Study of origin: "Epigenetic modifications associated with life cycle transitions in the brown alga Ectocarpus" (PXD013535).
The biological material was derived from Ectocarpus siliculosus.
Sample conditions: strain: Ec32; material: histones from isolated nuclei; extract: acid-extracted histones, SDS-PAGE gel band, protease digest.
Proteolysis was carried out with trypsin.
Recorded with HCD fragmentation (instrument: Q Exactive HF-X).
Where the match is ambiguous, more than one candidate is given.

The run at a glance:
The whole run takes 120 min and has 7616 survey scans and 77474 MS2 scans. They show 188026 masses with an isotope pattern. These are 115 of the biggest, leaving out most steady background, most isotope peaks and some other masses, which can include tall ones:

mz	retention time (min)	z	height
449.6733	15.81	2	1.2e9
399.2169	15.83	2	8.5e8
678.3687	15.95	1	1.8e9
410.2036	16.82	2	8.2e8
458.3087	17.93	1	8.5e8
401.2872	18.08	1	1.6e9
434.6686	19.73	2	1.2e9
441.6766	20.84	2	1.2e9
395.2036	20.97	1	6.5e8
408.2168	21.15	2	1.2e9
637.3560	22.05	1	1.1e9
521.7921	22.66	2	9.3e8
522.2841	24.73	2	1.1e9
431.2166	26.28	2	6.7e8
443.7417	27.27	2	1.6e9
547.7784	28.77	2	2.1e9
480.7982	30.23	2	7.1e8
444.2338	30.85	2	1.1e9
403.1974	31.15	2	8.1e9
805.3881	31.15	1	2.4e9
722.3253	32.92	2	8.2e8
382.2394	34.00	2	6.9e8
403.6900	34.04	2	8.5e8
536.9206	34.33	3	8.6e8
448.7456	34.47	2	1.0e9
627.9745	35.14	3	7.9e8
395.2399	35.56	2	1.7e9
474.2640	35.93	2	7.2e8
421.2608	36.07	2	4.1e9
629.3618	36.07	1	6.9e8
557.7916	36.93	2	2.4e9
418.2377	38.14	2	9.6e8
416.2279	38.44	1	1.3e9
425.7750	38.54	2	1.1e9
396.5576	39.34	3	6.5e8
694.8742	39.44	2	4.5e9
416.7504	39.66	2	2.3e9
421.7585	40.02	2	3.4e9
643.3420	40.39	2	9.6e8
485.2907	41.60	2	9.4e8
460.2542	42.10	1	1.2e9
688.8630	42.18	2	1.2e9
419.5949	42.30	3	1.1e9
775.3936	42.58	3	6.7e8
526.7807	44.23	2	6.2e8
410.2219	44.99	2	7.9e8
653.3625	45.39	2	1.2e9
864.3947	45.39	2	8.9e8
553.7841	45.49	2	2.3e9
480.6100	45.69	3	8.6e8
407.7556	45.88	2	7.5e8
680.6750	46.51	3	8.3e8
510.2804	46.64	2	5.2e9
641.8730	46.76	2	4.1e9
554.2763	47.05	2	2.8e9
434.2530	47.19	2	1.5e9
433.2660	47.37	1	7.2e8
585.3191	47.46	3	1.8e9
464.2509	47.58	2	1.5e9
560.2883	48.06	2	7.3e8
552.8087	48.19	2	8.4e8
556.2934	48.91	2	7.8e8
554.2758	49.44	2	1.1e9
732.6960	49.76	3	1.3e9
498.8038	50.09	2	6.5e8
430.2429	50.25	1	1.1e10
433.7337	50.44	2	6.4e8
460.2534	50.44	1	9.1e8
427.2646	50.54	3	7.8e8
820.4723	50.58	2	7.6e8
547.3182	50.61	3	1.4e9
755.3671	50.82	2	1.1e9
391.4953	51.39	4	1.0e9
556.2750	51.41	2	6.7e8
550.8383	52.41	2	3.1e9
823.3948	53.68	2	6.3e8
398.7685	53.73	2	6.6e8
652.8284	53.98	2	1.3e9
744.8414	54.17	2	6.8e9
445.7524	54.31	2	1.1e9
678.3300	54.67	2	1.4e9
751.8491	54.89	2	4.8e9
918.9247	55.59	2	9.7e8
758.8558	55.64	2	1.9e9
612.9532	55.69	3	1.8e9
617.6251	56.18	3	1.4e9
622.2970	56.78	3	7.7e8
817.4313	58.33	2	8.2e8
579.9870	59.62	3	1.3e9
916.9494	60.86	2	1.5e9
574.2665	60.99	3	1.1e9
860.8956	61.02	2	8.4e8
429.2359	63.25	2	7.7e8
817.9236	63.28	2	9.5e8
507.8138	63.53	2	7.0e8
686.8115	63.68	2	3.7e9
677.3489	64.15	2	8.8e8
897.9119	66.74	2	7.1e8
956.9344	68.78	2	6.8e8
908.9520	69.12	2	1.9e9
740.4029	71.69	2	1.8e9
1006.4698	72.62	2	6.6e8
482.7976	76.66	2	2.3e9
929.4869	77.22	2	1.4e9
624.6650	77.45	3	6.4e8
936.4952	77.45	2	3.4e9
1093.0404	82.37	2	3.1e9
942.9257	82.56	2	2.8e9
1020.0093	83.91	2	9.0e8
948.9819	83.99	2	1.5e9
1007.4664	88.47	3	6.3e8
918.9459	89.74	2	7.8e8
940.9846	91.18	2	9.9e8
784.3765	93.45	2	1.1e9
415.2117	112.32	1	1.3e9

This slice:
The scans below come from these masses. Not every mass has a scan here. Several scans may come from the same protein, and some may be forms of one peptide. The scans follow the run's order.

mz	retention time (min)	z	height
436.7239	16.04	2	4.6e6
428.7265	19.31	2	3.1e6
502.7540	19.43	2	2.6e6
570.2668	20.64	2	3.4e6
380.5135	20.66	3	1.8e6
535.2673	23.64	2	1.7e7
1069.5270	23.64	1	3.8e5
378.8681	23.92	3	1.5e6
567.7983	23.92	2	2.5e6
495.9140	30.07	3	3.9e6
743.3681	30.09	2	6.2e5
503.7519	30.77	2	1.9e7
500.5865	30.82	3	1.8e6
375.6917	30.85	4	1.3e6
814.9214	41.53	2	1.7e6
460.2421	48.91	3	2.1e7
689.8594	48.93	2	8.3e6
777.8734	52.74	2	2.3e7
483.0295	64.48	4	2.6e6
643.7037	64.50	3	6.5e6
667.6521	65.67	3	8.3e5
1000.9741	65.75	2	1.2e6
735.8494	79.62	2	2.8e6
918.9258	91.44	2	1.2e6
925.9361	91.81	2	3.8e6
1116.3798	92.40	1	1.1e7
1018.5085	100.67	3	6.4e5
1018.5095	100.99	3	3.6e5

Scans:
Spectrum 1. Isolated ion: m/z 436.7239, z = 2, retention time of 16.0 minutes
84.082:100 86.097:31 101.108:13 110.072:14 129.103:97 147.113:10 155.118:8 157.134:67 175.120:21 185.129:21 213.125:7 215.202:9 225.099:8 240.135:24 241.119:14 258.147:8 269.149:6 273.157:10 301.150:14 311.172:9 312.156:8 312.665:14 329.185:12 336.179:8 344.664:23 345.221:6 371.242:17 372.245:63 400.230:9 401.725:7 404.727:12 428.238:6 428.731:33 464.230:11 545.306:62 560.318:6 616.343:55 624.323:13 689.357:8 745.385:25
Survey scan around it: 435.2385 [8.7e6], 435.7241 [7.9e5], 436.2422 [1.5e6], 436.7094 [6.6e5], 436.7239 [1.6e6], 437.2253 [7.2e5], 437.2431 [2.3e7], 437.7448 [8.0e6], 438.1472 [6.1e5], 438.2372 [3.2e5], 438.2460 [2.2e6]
Ranked matches: {"AISHAM[Oxidation]AR": "98%"}
Interpreted peaks: 175.120 -> y1, 464.230 -> y4, 301.150 -> y5(2+), 344.664 -> y6(2+), 185.129 -> b2, 400.230 -> y4-CH4SO, 269.149 -> y5-CH4SO(2+), 624.323 -> y6-CH4SO, 312.665 -> y6-CH4SO(2+), 157.134 -> a2, 404.727 -> prec-CH4SO(2+), 86.097 -> immonium L/I, 110.072 -> immonium H

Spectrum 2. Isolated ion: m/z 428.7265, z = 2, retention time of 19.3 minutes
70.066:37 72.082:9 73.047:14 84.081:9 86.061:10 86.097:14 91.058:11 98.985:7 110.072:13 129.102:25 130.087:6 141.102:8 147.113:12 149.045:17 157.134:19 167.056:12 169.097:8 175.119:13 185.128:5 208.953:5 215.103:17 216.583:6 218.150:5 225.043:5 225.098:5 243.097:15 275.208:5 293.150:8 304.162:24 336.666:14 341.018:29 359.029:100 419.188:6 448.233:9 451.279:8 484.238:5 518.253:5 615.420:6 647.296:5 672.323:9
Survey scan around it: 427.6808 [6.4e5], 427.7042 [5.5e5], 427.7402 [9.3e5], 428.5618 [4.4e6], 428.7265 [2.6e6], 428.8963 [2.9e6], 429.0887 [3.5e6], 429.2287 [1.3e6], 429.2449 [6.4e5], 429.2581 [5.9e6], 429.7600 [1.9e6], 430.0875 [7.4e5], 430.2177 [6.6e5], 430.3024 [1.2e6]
Relative to scan 1, the neutral mass is about 15.99 Da lighter. The peaks in common include that scan's b2 and y1. Shifted by that mass, divided by the ion's charge: that scan's y4 to 448.233, y5(2+) to 293.150, y6(2+) to 336.666.
Ranked matches: {"AISHAMAR": "95%"}
Interpreted peaks: 175.119 -> y1, 448.233 -> y4, 293.150 -> y5(2+), 672.323 -> y6, 336.666 -> y6(2+), 185.128 -> b2, 157.134 -> a2, 86.097 -> immonium L/I, 110.072 -> immonium H

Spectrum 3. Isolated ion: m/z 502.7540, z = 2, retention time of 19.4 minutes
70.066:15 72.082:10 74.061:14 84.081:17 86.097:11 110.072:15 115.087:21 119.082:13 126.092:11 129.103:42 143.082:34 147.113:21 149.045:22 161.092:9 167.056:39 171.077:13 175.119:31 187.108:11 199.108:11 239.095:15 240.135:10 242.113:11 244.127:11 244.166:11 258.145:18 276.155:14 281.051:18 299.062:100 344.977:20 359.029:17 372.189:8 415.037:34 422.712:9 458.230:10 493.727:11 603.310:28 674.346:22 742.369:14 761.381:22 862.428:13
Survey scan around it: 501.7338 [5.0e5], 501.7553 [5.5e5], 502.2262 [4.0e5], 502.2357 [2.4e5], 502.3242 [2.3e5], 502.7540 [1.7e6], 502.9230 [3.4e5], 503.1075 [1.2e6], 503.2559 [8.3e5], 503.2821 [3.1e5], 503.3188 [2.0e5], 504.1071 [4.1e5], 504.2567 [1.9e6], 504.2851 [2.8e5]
Ranked matches: {"AATSATPTER": "85%", "something unlisted": "15%"}
Interpreted peaks: 175.119 -> y1, 603.310 -> y5, 674.346 -> y6, 761.381 -> y7, 862.428 -> y8, 143.082 -> b2, 244.127 -> b3, 372.189 -> y7-H2O(2+), 422.712 -> y8-H2O(2+), 458.230 -> y9-H2O(2+), 115.087 -> a2, 70.066 -> immonium P, 74.061 -> immonium T

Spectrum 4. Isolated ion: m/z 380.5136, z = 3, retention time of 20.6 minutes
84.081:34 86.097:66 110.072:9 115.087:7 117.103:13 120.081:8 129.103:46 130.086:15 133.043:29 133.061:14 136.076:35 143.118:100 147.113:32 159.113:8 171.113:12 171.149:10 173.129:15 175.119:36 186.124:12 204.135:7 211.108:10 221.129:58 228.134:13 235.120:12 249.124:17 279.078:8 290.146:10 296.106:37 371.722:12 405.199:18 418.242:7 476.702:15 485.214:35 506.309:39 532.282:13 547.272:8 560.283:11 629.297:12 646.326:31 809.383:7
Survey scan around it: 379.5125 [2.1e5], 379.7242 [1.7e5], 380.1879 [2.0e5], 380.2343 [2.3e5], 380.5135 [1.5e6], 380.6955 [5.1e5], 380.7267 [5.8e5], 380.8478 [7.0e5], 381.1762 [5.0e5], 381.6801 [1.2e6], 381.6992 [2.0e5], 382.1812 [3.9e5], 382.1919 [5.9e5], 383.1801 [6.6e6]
Ranked matches: {"GLC[Carbamidomethyl]YNNKDR": "99%"}
Interpreted peaks: 175.119 -> y1, 290.146 -> y2, 418.242 -> y3, 532.282 -> y4, 646.326 -> y5, 809.383 -> y6, 405.199 -> y6(2+), 485.214 -> y7(2+), 171.113 -> b2, 629.297 -> y5-NH3, 476.702 -> y7-NH3(2+), 143.118 -> a2, 84.081 -> immonium K-NH3, 86.097 -> immonium L/I, 133.043 -> immonium C(cam), 136.076 -> immonium Y

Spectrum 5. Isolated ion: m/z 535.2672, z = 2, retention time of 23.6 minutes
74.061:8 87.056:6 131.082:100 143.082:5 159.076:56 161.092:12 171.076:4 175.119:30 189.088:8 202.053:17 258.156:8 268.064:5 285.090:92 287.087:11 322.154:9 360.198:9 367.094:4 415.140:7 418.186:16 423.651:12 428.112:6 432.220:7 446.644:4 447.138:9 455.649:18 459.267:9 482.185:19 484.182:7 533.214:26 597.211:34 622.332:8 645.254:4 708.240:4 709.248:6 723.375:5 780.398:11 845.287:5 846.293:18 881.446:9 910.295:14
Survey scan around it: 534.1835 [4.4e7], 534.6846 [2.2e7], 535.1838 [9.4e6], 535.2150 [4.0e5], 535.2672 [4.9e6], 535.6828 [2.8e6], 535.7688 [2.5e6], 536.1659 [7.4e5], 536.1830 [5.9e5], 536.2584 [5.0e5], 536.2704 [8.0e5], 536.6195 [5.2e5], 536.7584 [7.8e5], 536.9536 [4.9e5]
Ranked matches: {"TSTGTYVANR": "99%"}
Interpreted peaks: 175.119 -> y1, 360.198 -> y3, 459.267 -> y4, 622.332 -> y5, 723.375 -> y6, 780.398 -> y7, 881.446 -> y8, 189.088 -> b2, 432.220 -> y8-H2O(2+), 171.076 -> b2-H2O, 74.061 -> a1, 161.092 -> a2, 87.056 -> immonium N

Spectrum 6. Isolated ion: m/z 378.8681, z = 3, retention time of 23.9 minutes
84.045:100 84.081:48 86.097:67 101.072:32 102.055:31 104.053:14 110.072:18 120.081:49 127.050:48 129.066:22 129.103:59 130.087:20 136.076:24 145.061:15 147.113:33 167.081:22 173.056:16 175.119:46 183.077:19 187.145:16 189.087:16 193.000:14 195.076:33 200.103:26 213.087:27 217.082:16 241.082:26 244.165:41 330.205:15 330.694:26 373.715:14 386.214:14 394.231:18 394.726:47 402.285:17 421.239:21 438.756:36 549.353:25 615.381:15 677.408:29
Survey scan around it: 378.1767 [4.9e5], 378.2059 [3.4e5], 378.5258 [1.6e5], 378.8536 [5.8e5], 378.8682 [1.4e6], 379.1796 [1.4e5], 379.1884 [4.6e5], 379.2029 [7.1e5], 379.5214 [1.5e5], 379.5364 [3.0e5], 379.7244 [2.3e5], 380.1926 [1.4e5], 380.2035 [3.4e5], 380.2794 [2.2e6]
Ranked matches: {"EEAQQFVRK": "99%"}
Interpreted peaks: 147.113 -> y1, 402.285 -> y3, 549.353 -> y4, 677.408 -> y5, 438.756 -> y7(2+), 129.103 -> y1-H2O, 130.087 -> y1-NH3, 330.694 -> y5-NH3(2+), 394.726 -> y6-NH3(2+), 241.082 -> b2-H2O, 102.055 -> a1, 84.045 -> immonium E-H2O, 84.081 -> immonium K-NH3, 101.072 -> immonium Q, 120.081 -> immonium F

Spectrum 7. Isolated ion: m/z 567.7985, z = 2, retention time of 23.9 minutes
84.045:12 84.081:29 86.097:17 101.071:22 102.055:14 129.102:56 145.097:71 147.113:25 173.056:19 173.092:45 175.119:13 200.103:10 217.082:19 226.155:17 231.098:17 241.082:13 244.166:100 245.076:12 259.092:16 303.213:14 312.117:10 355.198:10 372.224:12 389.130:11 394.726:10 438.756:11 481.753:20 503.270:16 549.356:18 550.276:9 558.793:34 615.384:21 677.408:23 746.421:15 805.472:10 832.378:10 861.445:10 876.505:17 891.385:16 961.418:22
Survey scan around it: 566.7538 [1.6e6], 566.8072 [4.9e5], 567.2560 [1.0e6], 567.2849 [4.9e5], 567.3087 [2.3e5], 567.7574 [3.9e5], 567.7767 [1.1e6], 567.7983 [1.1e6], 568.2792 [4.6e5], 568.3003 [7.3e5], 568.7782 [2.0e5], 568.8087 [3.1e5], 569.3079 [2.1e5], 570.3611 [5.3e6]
The same neutral mass as scan 6, in a different charge state and at about the same time. Shared peaks include that scan's y1, y4, y5 and y7(2+).
Ranked matches: {"EEAQQFVRK": "99%"}
Interpreted peaks: 147.113 -> y1, 303.213 -> y2, 549.356 -> y4, 677.408 -> y5, 805.472 -> y6, 876.505 -> y7, 438.756 -> y7(2+), 503.270 -> y8(2+), 259.092 -> b2, 832.378 -> b7, 129.102 -> y1-H2O, 394.726 -> y6-NH3(2+), 241.082 -> b2-H2O, 312.117 -> b3-H2O, 102.055 -> a1, 231.098 -> a2, 558.793 -> prec-H2O(2+), 84.045 -> immonium E-H2O, 84.081 -> immonium K-NH3, 101.071 -> immonium Q
Probably co-isolated: GDTDMGSKVPK [z=2] - 173.056 -> b2, 244.166 -> y2, 389.130 -> b4, 615.384 -> y6, 746.421 -> y7, 861.445 -> y8, 891.385 -> b9

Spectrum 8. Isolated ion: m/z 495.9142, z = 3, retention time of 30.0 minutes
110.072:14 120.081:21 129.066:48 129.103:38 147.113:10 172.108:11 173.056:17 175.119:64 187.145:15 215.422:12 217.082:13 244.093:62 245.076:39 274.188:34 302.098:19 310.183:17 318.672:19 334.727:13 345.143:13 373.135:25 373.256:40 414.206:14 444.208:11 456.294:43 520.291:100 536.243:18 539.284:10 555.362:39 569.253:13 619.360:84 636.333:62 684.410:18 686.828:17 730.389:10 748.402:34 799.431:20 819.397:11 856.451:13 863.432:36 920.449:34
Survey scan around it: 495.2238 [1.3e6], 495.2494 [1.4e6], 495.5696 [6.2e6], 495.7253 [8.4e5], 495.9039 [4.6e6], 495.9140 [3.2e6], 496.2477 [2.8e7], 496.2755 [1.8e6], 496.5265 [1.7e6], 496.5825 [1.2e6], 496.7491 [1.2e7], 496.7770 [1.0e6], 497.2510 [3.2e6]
Ranked matches: {"ITSLHDHIYAC[Carbamidomethyl]R": "90%"}
Interpreted peaks: 175.119 -> y1, 569.253 -> y4, 819.397 -> y6, 536.243 -> y8(2+), 686.828 -> y11(2+), 187.145 -> a2, 110.072 -> immonium H
Probably co-isolated: AGDEVM[Oxidation]VVR [z=2] - 129.066 -> b2, 244.093 -> b3, 274.188 -> y2, 373.135 -> b4, 373.256 -> y3, 520.291 -> y4, 619.360 -> y5, 748.402 -> y6, 863.432 -> y7, 920.449 -> y8

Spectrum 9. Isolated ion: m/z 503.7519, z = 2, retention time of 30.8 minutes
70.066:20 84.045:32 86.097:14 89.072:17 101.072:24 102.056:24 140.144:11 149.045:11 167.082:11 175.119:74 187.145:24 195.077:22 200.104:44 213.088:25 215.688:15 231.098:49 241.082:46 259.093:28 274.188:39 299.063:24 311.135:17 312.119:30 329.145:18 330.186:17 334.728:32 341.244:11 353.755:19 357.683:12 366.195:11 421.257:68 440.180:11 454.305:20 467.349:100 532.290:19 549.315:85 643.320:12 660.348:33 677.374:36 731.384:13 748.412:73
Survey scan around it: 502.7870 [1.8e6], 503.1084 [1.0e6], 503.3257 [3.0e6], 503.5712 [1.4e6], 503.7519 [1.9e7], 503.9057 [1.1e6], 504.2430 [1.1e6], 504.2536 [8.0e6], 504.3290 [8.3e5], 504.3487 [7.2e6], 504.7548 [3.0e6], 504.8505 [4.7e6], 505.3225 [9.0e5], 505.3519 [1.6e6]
Compared with scan 7, the neutral mass is about 128.09 Da lighter. Shared peaks include that scan's b2. Moved by the same mass: that scan's y2 to 175.119 (y1 here), y4 to 421.257 (y3 here), y5 to 549.315 (y4 here), y6 to 677.374 (y5 here), y7 to 748.412 (y6 here).
Ranked matches: {"EEAQQFVR": "99%"}
Interpreted peaks: 175.119 -> y1, 274.188 -> y2, 421.257 -> y3, 549.315 -> y4, 677.374 -> y5, 748.412 -> y6, 259.093 -> b2, 532.290 -> y4-NH3, 660.348 -> y5-NH3, 731.384 -> y6-NH3, 366.195 -> y6-NH3(2+), 241.082 -> b2-H2O, 312.119 -> b3-H2O, 440.180 -> b4-H2O, 102.056 -> a1, 231.098 -> a2, 200.104 -> int. AQ, 311.135 -> int. EAQ-H2O, 329.145 -> int. EAQ, 84.045 -> immonium E-H2O, 101.072 -> immonium Q

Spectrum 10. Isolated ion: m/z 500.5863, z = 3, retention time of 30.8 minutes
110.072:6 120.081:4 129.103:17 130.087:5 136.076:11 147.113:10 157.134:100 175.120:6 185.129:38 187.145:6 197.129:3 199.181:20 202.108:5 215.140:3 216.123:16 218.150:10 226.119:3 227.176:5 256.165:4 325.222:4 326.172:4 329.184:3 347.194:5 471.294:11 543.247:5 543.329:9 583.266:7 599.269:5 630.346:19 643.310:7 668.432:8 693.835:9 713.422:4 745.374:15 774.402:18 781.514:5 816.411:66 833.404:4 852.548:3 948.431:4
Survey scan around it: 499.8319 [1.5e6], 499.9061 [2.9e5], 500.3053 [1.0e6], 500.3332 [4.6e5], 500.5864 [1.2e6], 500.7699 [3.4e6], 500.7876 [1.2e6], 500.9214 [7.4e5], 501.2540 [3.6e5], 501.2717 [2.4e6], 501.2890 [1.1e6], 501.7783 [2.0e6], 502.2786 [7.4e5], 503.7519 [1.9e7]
Ranked matches: {"ITSLHDHIYAC[Propionamide]R": "40%", "something unlisted": "60%"}
Interpreted peaks: 175.120 -> y1, 583.266 -> y4, 833.404 -> y6, 948.431 -> y7, 543.247 -> y8(2+), 643.310 -> y10(2+), 693.835 -> y11(2+), 215.140 -> b2, 197.129 -> b2-H2O, 187.145 -> a2, 110.072 -> immonium H, 136.076 -> immonium Y

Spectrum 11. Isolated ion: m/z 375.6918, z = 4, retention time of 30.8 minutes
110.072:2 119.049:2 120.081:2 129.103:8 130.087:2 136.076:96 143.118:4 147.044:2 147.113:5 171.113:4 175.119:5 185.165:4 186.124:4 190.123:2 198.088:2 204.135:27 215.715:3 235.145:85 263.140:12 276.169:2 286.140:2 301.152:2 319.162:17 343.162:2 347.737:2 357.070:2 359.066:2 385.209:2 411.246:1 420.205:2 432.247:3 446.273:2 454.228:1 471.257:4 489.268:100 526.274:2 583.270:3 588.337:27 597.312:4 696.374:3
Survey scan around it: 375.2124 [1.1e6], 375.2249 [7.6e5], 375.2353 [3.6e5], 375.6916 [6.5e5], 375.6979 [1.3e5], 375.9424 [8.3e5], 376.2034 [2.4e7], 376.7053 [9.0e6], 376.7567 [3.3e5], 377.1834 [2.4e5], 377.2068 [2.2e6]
Ranked matches: no confident match

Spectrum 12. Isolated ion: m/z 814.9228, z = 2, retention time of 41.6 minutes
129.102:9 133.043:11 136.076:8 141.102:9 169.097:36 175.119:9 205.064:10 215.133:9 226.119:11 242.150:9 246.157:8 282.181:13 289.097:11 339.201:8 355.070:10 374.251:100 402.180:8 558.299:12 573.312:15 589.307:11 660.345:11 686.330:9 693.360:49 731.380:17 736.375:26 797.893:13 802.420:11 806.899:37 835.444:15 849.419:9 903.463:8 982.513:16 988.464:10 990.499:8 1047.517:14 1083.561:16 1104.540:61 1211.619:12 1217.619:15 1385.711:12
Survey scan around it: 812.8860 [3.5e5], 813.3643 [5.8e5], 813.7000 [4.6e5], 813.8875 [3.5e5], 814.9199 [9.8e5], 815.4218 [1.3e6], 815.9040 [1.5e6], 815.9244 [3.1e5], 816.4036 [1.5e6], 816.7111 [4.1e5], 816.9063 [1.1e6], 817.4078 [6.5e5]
Ranked matches: {"GSVPAIGGSTAAAGATQGR": "99%"}
Interpreted peaks: 175.119 -> y1, 589.307 -> y6, 660.345 -> y7, 731.380 -> y8, 802.420 -> y9, 903.463 -> y10, 990.499 -> y11, 1047.517 -> y12, 1104.540 -> y13, 1217.619 -> y14, 1385.711 -> y16, 693.360 -> y16(2+), 226.119 -> b3-H2O, 242.150 -> int. AIG, 282.181 -> int. PAI, 339.201 -> int. PAIG

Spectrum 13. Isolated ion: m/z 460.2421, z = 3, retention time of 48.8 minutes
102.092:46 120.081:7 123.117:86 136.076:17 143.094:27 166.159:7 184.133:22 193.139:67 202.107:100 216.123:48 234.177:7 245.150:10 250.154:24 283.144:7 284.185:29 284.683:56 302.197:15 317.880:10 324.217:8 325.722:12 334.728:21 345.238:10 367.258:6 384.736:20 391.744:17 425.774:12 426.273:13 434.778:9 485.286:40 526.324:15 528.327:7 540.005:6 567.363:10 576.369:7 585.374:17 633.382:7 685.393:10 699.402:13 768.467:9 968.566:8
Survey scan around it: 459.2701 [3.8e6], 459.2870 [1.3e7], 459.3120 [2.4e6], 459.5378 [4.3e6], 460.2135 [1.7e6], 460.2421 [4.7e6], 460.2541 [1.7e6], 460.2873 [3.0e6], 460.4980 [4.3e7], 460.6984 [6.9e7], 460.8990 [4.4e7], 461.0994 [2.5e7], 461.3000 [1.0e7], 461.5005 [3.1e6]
Ranked matches: {"YFLASHSVELGR": "60%", "something unlisted": "40%"}
Interpreted peaks: 283.144 -> a2, 120.081 -> immonium F, 136.076 -> immonium Y

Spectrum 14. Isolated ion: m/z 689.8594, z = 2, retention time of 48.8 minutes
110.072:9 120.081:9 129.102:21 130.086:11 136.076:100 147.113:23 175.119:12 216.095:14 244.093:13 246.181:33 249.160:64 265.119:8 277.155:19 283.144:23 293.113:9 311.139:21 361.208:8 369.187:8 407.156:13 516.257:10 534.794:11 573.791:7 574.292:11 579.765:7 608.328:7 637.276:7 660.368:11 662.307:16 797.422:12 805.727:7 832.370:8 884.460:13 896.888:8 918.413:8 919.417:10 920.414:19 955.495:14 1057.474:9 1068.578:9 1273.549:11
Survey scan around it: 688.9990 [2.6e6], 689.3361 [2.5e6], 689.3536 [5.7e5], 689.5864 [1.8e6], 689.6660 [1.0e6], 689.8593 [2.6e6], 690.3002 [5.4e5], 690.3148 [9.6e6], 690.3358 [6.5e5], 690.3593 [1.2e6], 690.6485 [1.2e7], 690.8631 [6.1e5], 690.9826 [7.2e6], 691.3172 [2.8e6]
Ranked matches: {"YFLASHSVELGR": "99%"}
Interpreted peaks: 175.119 -> y1, 660.368 -> y6, 797.422 -> y7, 884.460 -> y8, 955.495 -> y9, 1068.578 -> y10, 534.794 -> y10(2+), 608.328 -> y11(2+), 311.139 -> b2, 574.292 -> b10(2+), 283.144 -> a2, 110.072 -> immonium H, 120.081 -> immonium F, 136.076 -> immonium Y
Probably co-isolated: IYENYIDTHGNEC[Carbamidomethyl]VDVK [z=3] - 147.113 -> y1, 246.181 -> y2, 277.155 -> b2, 361.208 -> y3, 920.414 -> y8, 1057.474 -> y9, 1273.549 -> y11

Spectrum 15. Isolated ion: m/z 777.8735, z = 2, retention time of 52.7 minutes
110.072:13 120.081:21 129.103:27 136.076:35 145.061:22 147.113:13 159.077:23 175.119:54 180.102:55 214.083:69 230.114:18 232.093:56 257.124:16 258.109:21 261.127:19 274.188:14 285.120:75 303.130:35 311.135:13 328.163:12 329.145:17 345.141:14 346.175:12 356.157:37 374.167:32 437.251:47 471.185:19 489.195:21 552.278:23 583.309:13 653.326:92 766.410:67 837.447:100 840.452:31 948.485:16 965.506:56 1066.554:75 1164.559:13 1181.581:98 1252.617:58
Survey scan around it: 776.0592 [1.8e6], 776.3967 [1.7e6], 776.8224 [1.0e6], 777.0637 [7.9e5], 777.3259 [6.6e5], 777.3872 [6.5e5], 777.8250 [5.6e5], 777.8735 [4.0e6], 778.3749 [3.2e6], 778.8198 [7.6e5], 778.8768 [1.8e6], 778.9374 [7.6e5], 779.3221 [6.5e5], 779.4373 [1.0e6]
Ranked matches: {"SGSAADTQAITDYVR": "99%"}
Interpreted peaks: 175.119 -> y1, 274.188 -> y2, 437.251 -> y3, 552.278 -> y4, 653.326 -> y5, 766.410 -> y6, 837.447 -> y7, 965.506 -> y8, 1066.554 -> y9, 1181.581 -> y10, 1252.617 -> y11, 145.061 -> b2, 232.093 -> b3, 303.130 -> b4, 374.167 -> b5, 489.195 -> b6, 948.485 -> y8-NH3, 1164.559 -> y10-NH3, 214.083 -> b3-H2O, 285.120 -> b4-H2O, 356.157 -> b5-H2O, 471.185 -> b6-H2O, 346.175 -> a5, 159.077 -> int. SA, 230.114 -> int. TQ, 258.109 -> int. AAD, 345.141 -> int. DTQ, 136.076 -> immonium Y

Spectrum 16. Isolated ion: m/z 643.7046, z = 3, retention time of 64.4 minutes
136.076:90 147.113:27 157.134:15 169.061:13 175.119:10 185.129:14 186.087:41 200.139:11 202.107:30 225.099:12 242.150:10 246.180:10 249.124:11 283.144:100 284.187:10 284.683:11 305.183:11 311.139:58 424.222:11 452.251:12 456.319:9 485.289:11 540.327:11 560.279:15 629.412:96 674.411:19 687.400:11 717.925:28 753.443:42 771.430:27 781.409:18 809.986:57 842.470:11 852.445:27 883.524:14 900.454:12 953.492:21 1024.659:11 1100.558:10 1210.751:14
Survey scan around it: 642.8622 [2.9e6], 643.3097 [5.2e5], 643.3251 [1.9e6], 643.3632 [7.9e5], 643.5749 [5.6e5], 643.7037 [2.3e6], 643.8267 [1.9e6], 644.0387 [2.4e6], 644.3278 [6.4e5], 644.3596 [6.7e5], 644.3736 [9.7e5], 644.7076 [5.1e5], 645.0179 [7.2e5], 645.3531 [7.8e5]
Against scan 14, the neutral mass is about 550.39 Da heavier. Shared peaks include scan 14's b2. Moved by the same mass, divided by the ion's charge: scan 14's y6 to 1210.751 (y11 here), y10(2+) to 809.986 (y15(2+) here), y11(2+) to 883.524 (y16(2+) here).
Ranked matches: {"YFLASHSVELGRLPLVK": "99%"}
Interpreted peaks: 147.113 -> y1, 246.180 -> y2, 456.319 -> y4, 1024.659 -> y9, 1210.751 -> y11, 674.411 -> y12(2+), 717.925 -> y13(2+), 753.443 -> y14(2+), 809.986 -> y15(2+), 540.327 -> y15(3+), 883.524 -> y16(2+), 311.139 -> b2, 424.222 -> b3, 842.470 -> b15(2+), 283.144 -> a2, 157.134 -> int. LA-CO, 185.129 -> int. LA, 225.099 -> int. SH, 136.076 -> immonium Y
Probably co-isolated: ANFTATDIFTGK [z=2] - 186.087 -> b2, 305.183 -> y3, 452.251 -> y4, 781.409 -> y7, 852.445 -> y8, 953.492 -> y9, 1100.558 -> y10

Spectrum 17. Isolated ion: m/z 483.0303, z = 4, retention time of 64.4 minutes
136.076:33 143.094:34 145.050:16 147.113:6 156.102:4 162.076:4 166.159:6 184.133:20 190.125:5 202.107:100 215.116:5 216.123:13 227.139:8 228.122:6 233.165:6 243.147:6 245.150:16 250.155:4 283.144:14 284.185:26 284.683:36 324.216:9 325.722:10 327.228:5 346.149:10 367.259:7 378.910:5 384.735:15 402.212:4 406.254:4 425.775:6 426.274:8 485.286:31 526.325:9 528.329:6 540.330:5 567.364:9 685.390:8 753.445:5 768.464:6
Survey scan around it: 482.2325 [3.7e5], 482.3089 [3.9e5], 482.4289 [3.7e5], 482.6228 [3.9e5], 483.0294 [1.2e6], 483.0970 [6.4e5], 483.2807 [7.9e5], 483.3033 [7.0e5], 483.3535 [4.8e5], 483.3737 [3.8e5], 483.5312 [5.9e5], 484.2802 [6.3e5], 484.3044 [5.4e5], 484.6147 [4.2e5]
The same neutral mass as scan 16, in a different charge state and at about the same time. The peaks in common include that scan's y1, y14(2+) and y15(3+).
Ranked matches: {"YFLASHSVELGRLPLVK": "60%", "something unlisted": "40%"}
Interpreted peaks: 147.113 -> y1, 753.445 -> y14(2+), 540.330 -> y15(3+), 283.144 -> a2, 136.076 -> immonium Y

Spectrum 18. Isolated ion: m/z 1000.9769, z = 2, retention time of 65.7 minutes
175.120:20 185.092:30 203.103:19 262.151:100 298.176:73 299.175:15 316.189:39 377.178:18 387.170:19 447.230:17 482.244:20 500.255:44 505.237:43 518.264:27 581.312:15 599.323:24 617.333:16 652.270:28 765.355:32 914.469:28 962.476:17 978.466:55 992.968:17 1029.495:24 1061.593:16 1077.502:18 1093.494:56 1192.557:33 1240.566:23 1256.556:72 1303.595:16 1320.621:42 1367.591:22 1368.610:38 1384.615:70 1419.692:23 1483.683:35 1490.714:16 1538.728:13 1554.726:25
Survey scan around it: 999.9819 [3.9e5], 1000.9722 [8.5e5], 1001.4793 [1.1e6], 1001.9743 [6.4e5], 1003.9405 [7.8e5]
Ranked matches: {"TTIMAVQYDGGVIM[Oxidation]GADSR": "99%"}
Interpreted peaks: 175.120 -> y1, 262.151 -> y2, 377.178 -> y3, 505.237 -> y5, 652.270 -> y6, 765.355 -> y7, 978.466 -> y10, 1093.494 -> y11, 1256.556 -> y12, 1384.615 -> y13, 1483.683 -> y14, 1554.726 -> y15, 203.103 -> b2, 316.189 -> b3, 447.230 -> b4, 518.264 -> b5, 617.333 -> b6, 914.469 -> y10-CH4SO, 1029.495 -> y11-CH4SO, 1192.557 -> y12-CH4SO, 1320.621 -> y13-CH4SO, 1367.591 -> y13-NH3, 1419.692 -> y14-CH4SO, 1490.714 -> y15-CH4SO, 185.092 -> b2-H2O, 298.176 -> b3-H2O, 500.255 -> b5-H2O, 599.323 -> b6-H2O

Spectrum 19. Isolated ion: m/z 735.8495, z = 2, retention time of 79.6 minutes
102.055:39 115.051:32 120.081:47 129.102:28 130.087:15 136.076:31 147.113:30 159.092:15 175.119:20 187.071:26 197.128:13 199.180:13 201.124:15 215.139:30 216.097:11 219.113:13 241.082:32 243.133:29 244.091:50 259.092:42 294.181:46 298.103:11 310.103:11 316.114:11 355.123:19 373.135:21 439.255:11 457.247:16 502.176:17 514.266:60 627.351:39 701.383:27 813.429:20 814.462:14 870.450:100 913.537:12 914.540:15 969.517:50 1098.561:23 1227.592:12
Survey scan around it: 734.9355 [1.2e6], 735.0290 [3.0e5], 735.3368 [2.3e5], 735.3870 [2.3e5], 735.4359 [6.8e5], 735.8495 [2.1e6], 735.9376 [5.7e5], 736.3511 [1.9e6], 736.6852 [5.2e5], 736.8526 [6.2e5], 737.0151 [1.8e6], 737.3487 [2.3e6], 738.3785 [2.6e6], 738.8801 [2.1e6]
Ranked matches: {"GGEEEVGWLGYFK": "99%"}
Interpreted peaks: 147.113 -> y1, 294.181 -> y2, 457.247 -> y3, 514.266 -> y4, 627.351 -> y5, 813.429 -> y6, 870.450 -> y7, 969.517 -> y8, 1098.561 -> y9, 1227.592 -> y10, 115.051 -> b2, 244.091 -> b3, 373.135 -> b4, 502.176 -> b5, 129.102 -> y1-H2O, 130.087 -> y1-NH3, 355.123 -> b4-H2O, 216.097 -> a3, 187.071 -> int. GE, 241.082 -> int. EE-H2O, 259.092 -> int. EE, 298.103 -> int. GEE-H2O, 316.114 -> int. GEE, 102.055 -> immonium E, 120.081 -> immonium F, 136.076 -> immonium Y, 159.092 -> immonium W

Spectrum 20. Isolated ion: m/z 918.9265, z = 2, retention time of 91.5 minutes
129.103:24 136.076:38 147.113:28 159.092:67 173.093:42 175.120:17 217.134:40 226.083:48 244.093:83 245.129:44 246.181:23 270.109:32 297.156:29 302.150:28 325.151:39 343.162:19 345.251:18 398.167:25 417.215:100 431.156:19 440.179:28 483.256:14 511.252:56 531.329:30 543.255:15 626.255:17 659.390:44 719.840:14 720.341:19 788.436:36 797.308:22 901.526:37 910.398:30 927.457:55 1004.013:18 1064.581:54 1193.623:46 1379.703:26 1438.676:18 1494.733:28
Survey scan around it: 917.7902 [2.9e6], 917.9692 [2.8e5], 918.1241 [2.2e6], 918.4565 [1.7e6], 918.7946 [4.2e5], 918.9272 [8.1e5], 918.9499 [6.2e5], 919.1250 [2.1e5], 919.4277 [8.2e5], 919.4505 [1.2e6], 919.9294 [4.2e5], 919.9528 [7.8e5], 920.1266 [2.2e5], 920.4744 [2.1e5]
Ranked matches: {"TGVSC[Carbamidomethyl]EYIPGDQLPFGP": "90%"}
Interpreted peaks: 173.093 -> y2, 417.215 -> y4, 927.457 -> y9, 797.308 -> b7, 910.398 -> b8, 302.150 -> y3-H2O, 270.109 -> int. PGD, 398.167 -> int. PGDQ, 511.252 -> int. PGDQL, 136.076 -> immonium Y
Probably co-isolated: ENVDWEYLEGAWVVK [z=2] - 147.113 -> y1, 244.093 -> b2, 246.181 -> y2, 343.162 -> b3, 345.251 -> y3, 531.329 -> y4, 659.390 -> y6, 788.436 -> y7, 1064.581 -> y9, 1193.623 -> y10, 1379.703 -> y11, 1494.733 -> y12

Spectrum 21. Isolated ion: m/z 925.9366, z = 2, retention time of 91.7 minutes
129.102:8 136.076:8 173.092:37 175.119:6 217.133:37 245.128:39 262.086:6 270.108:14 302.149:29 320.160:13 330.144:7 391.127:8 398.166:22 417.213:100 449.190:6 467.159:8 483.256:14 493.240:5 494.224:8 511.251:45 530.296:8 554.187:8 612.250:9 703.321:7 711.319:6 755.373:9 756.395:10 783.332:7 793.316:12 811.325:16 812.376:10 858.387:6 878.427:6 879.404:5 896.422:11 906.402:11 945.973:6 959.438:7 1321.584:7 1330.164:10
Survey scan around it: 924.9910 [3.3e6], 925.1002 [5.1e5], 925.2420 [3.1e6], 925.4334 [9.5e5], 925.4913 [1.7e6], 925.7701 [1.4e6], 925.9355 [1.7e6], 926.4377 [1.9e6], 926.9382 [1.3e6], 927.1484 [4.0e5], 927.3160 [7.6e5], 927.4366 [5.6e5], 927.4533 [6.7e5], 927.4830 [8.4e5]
Ranked matches: {"TGVSC[Propionamide]EYIPGDQLPFGP": "35%", "something unlisted": "65%"}
Interpreted peaks: 173.092 -> y2, 320.160 -> y3, 417.213 -> y4, 530.296 -> y5, 811.325 -> b7, 1321.584 -> b12, 302.149 -> y3-H2O, 755.373 -> y7-H2O, 793.316 -> b7-H2O, 906.402 -> b8-H2O, 783.332 -> a7, 270.108 -> int. PGD, 391.127 -> int. SC[Propionamide]E, 398.166 -> int. PGDQ, 467.159 -> int. C[Propionamide]EY, 511.251 -> int. PGDQL, 554.187 -> int. SC[Propionamide]EY, 136.076 -> immonium Y

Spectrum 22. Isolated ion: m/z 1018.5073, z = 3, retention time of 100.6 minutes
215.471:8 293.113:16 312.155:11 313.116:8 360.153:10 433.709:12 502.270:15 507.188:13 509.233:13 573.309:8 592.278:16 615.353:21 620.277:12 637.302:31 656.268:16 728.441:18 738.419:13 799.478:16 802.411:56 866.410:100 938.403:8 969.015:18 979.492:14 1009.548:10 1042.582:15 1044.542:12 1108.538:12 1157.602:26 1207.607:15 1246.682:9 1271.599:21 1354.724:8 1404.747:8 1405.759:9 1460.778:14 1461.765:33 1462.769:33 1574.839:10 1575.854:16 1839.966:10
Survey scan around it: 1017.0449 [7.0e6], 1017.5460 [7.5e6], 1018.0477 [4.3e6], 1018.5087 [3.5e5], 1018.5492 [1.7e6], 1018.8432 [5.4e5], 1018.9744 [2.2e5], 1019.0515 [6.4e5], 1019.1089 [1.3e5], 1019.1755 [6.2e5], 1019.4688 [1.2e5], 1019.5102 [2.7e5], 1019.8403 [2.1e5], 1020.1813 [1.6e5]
Ranked matches: {"LLAGM[Oxidation]IIAGWDPVDGGTVYEIPLGGTM[Dioxidation]MK": "20%", "LLAGM[Oxidation]IIAGWDPVDGGTVYEIPLGGTMM[Dioxidation]K": "20%", "something unlisted": "60%"}
The site of the modification is ambiguous.
Interpreted peaks (top candidate): 656.268 -> y6, 866.410 -> y8, 433.709 -> y8(2+), 979.492 -> y9, 1108.538 -> y10, 1271.599 -> y11, 502.270 -> b5, 615.353 -> b6, 728.441 -> b7, 799.478 -> b8, 1042.582 -> b10, 1157.602 -> b11, 1404.747 -> b14-CH4SO, 1461.765 -> b15-CH4SO, 293.113 -> int. YE, 312.155 -> int. DPV, 1405.759 -> b14-CH4SO isotope, 1462.769 -> b15-CH4SO isotope

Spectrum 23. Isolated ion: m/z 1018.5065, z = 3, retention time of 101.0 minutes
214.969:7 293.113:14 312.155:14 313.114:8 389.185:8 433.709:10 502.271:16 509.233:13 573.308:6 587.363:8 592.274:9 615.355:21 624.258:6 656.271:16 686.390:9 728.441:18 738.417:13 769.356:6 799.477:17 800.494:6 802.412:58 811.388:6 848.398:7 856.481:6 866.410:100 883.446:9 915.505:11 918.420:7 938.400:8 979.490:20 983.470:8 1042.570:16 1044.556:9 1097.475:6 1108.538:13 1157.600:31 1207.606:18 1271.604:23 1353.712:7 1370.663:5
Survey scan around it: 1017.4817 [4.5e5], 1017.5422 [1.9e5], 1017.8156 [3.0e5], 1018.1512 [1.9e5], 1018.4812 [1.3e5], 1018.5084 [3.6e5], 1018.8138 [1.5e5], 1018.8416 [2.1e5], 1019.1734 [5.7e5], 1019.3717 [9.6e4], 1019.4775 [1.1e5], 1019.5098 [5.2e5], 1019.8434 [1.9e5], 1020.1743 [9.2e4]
Ranked matches: {"LLAGM[Oxidation]IIAGWDPVDGGTVYEIPLGGTM[Dioxidation]MK": "45%", "LLAGM[Oxidation]IIAGWDPVDGGTVYEIPLGGTMM[Dioxidation]K": "40%"}
The site of the modification is ambiguous.
Interpreted peaks (top candidate): 656.271 -> y6, 769.356 -> y7, 866.410 -> y8, 433.709 -> y8(2+), 979.490 -> y9, 1108.538 -> y10, 1271.604 -> y11, 1370.663 -> y12, 502.271 -> b5, 615.355 -> b6, 728.441 -> b7, 799.477 -> b8, 856.481 -> b9, 1042.570 -> b10, 1157.600 -> b11, 1353.712 -> b13, 848.398 -> y8-H2O, 293.113 -> int. YE, 312.155 -> int. DPV, 389.185 -> int. LAGM[Oxidation]

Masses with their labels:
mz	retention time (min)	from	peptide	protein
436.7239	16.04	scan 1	AISHAM[Oxidation]AR	Proteasome subunit beta (D7FQT3)
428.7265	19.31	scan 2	AISHAMAR	Proteasome subunit beta (D7FQT3)
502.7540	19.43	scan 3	AATSATPTER	Uncharacterized protein (D7FNV0)
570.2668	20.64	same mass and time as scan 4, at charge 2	GLC[Carbamidomethyl]YNNKDR	Proteasome subunit beta (D7FQT3)
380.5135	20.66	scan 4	GLC[Carbamidomethyl]YNNKDR	Proteasome subunit beta (D7FQT3)
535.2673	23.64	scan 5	TSTGTYVANR	Proteasome subunit beta (D7FQT3)
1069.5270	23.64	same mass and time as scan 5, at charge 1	TSTGTYVANR	Proteasome subunit beta (D7FQT3)
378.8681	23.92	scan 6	EEAQQFVRK	Proteasome subunit beta (D7FQT3)
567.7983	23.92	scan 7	EEAQQFVRK	Proteasome subunit beta (D7FQT3)
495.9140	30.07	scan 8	ITSLHDHIYAC[Carbamidomethyl]R	Proteasome subunit beta (D7FQT3)
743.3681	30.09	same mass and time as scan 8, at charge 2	ITSLHDHIYAC[Carbamidomethyl]R	Proteasome subunit beta (D7FQT3)
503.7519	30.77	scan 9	EEAQQFVR	Proteasome subunit beta (D7FQT3)
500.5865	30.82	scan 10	ITSLHDHIYAC[Propionamide]R (only a guess)	Proteasome subunit beta (D7FQT3), if the peptide is right
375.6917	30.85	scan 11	unlabelled	-
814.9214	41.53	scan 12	GSVPAIGGSTAAAGATQGR	Uncharacterized protein (D7FNV0)
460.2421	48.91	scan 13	YFLASHSVELGR (uncertain)	Proteasome subunit beta (D7FQT3), if the peptide is right
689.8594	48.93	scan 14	YFLASHSVELGR	Proteasome subunit beta (D7FQT3)
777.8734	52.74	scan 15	SGSAADTQAITDYVR	Proteasome subunit beta (D7FQT3)
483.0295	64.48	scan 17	YFLASHSVELGRLPLVK (uncertain)	Proteasome subunit beta (D7FQT3), if the peptide is right
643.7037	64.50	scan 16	YFLASHSVELGRLPLVK	Proteasome subunit beta (D7FQT3)
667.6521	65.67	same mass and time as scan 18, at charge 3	TTIMAVQYDGGVIM[Oxidation]GADSR	Proteasome subunit beta (D7FQT3)
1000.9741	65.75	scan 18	TTIMAVQYDGGVIM[Oxidation]GADSR	Proteasome subunit beta (D7FQT3)
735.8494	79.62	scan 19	GGEEEVGWLGYFK	Uncharacterized protein (D7FNV0)
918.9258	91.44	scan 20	TGVSC[Carbamidomethyl]EYIPGDQLPFGP	Proteasome subunit beta (D7FQT3)
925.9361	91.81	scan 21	TGVSC[Propionamide]EYIPGDQLPFGP (only a guess)	Proteasome subunit beta (D7FQT3), if the peptide is right
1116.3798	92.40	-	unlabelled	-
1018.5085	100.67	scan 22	LLAGM[Oxidation]IIAGWDPVDGGTVYEIPLGGTM[Dioxidation]MK (only a guess)	Proteasome subunit beta (D7FQT3), if the peptide is right
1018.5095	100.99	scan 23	LLAGM[Oxidation]IIAGWDPVDGGTVYEIPLGGTM[Dioxidation]MK (site uncertain)	Proteasome subunit beta (D7FQT3)

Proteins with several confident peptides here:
- Scans 1, 2, 4, 5, 6, 7, 8, 9, 14, 15, 16, 18, 20 and 23: 12 peptides of Proteasome subunit beta (Esi_0208_0005, D7FQT3). These scans cover residues 21-49, 54-97, 105-142, 170-186 and 202-218 of its 218 residues. Scans 10, 13, 17, 21 and 22 may belong here too.
- Scans 3, 12 and 19: 3 peptides of Uncharacterized protein (Esi_0180_0041, D7FNV0). These scans cover residues 270-288, 299-308 and 423-435 of its 440 residues.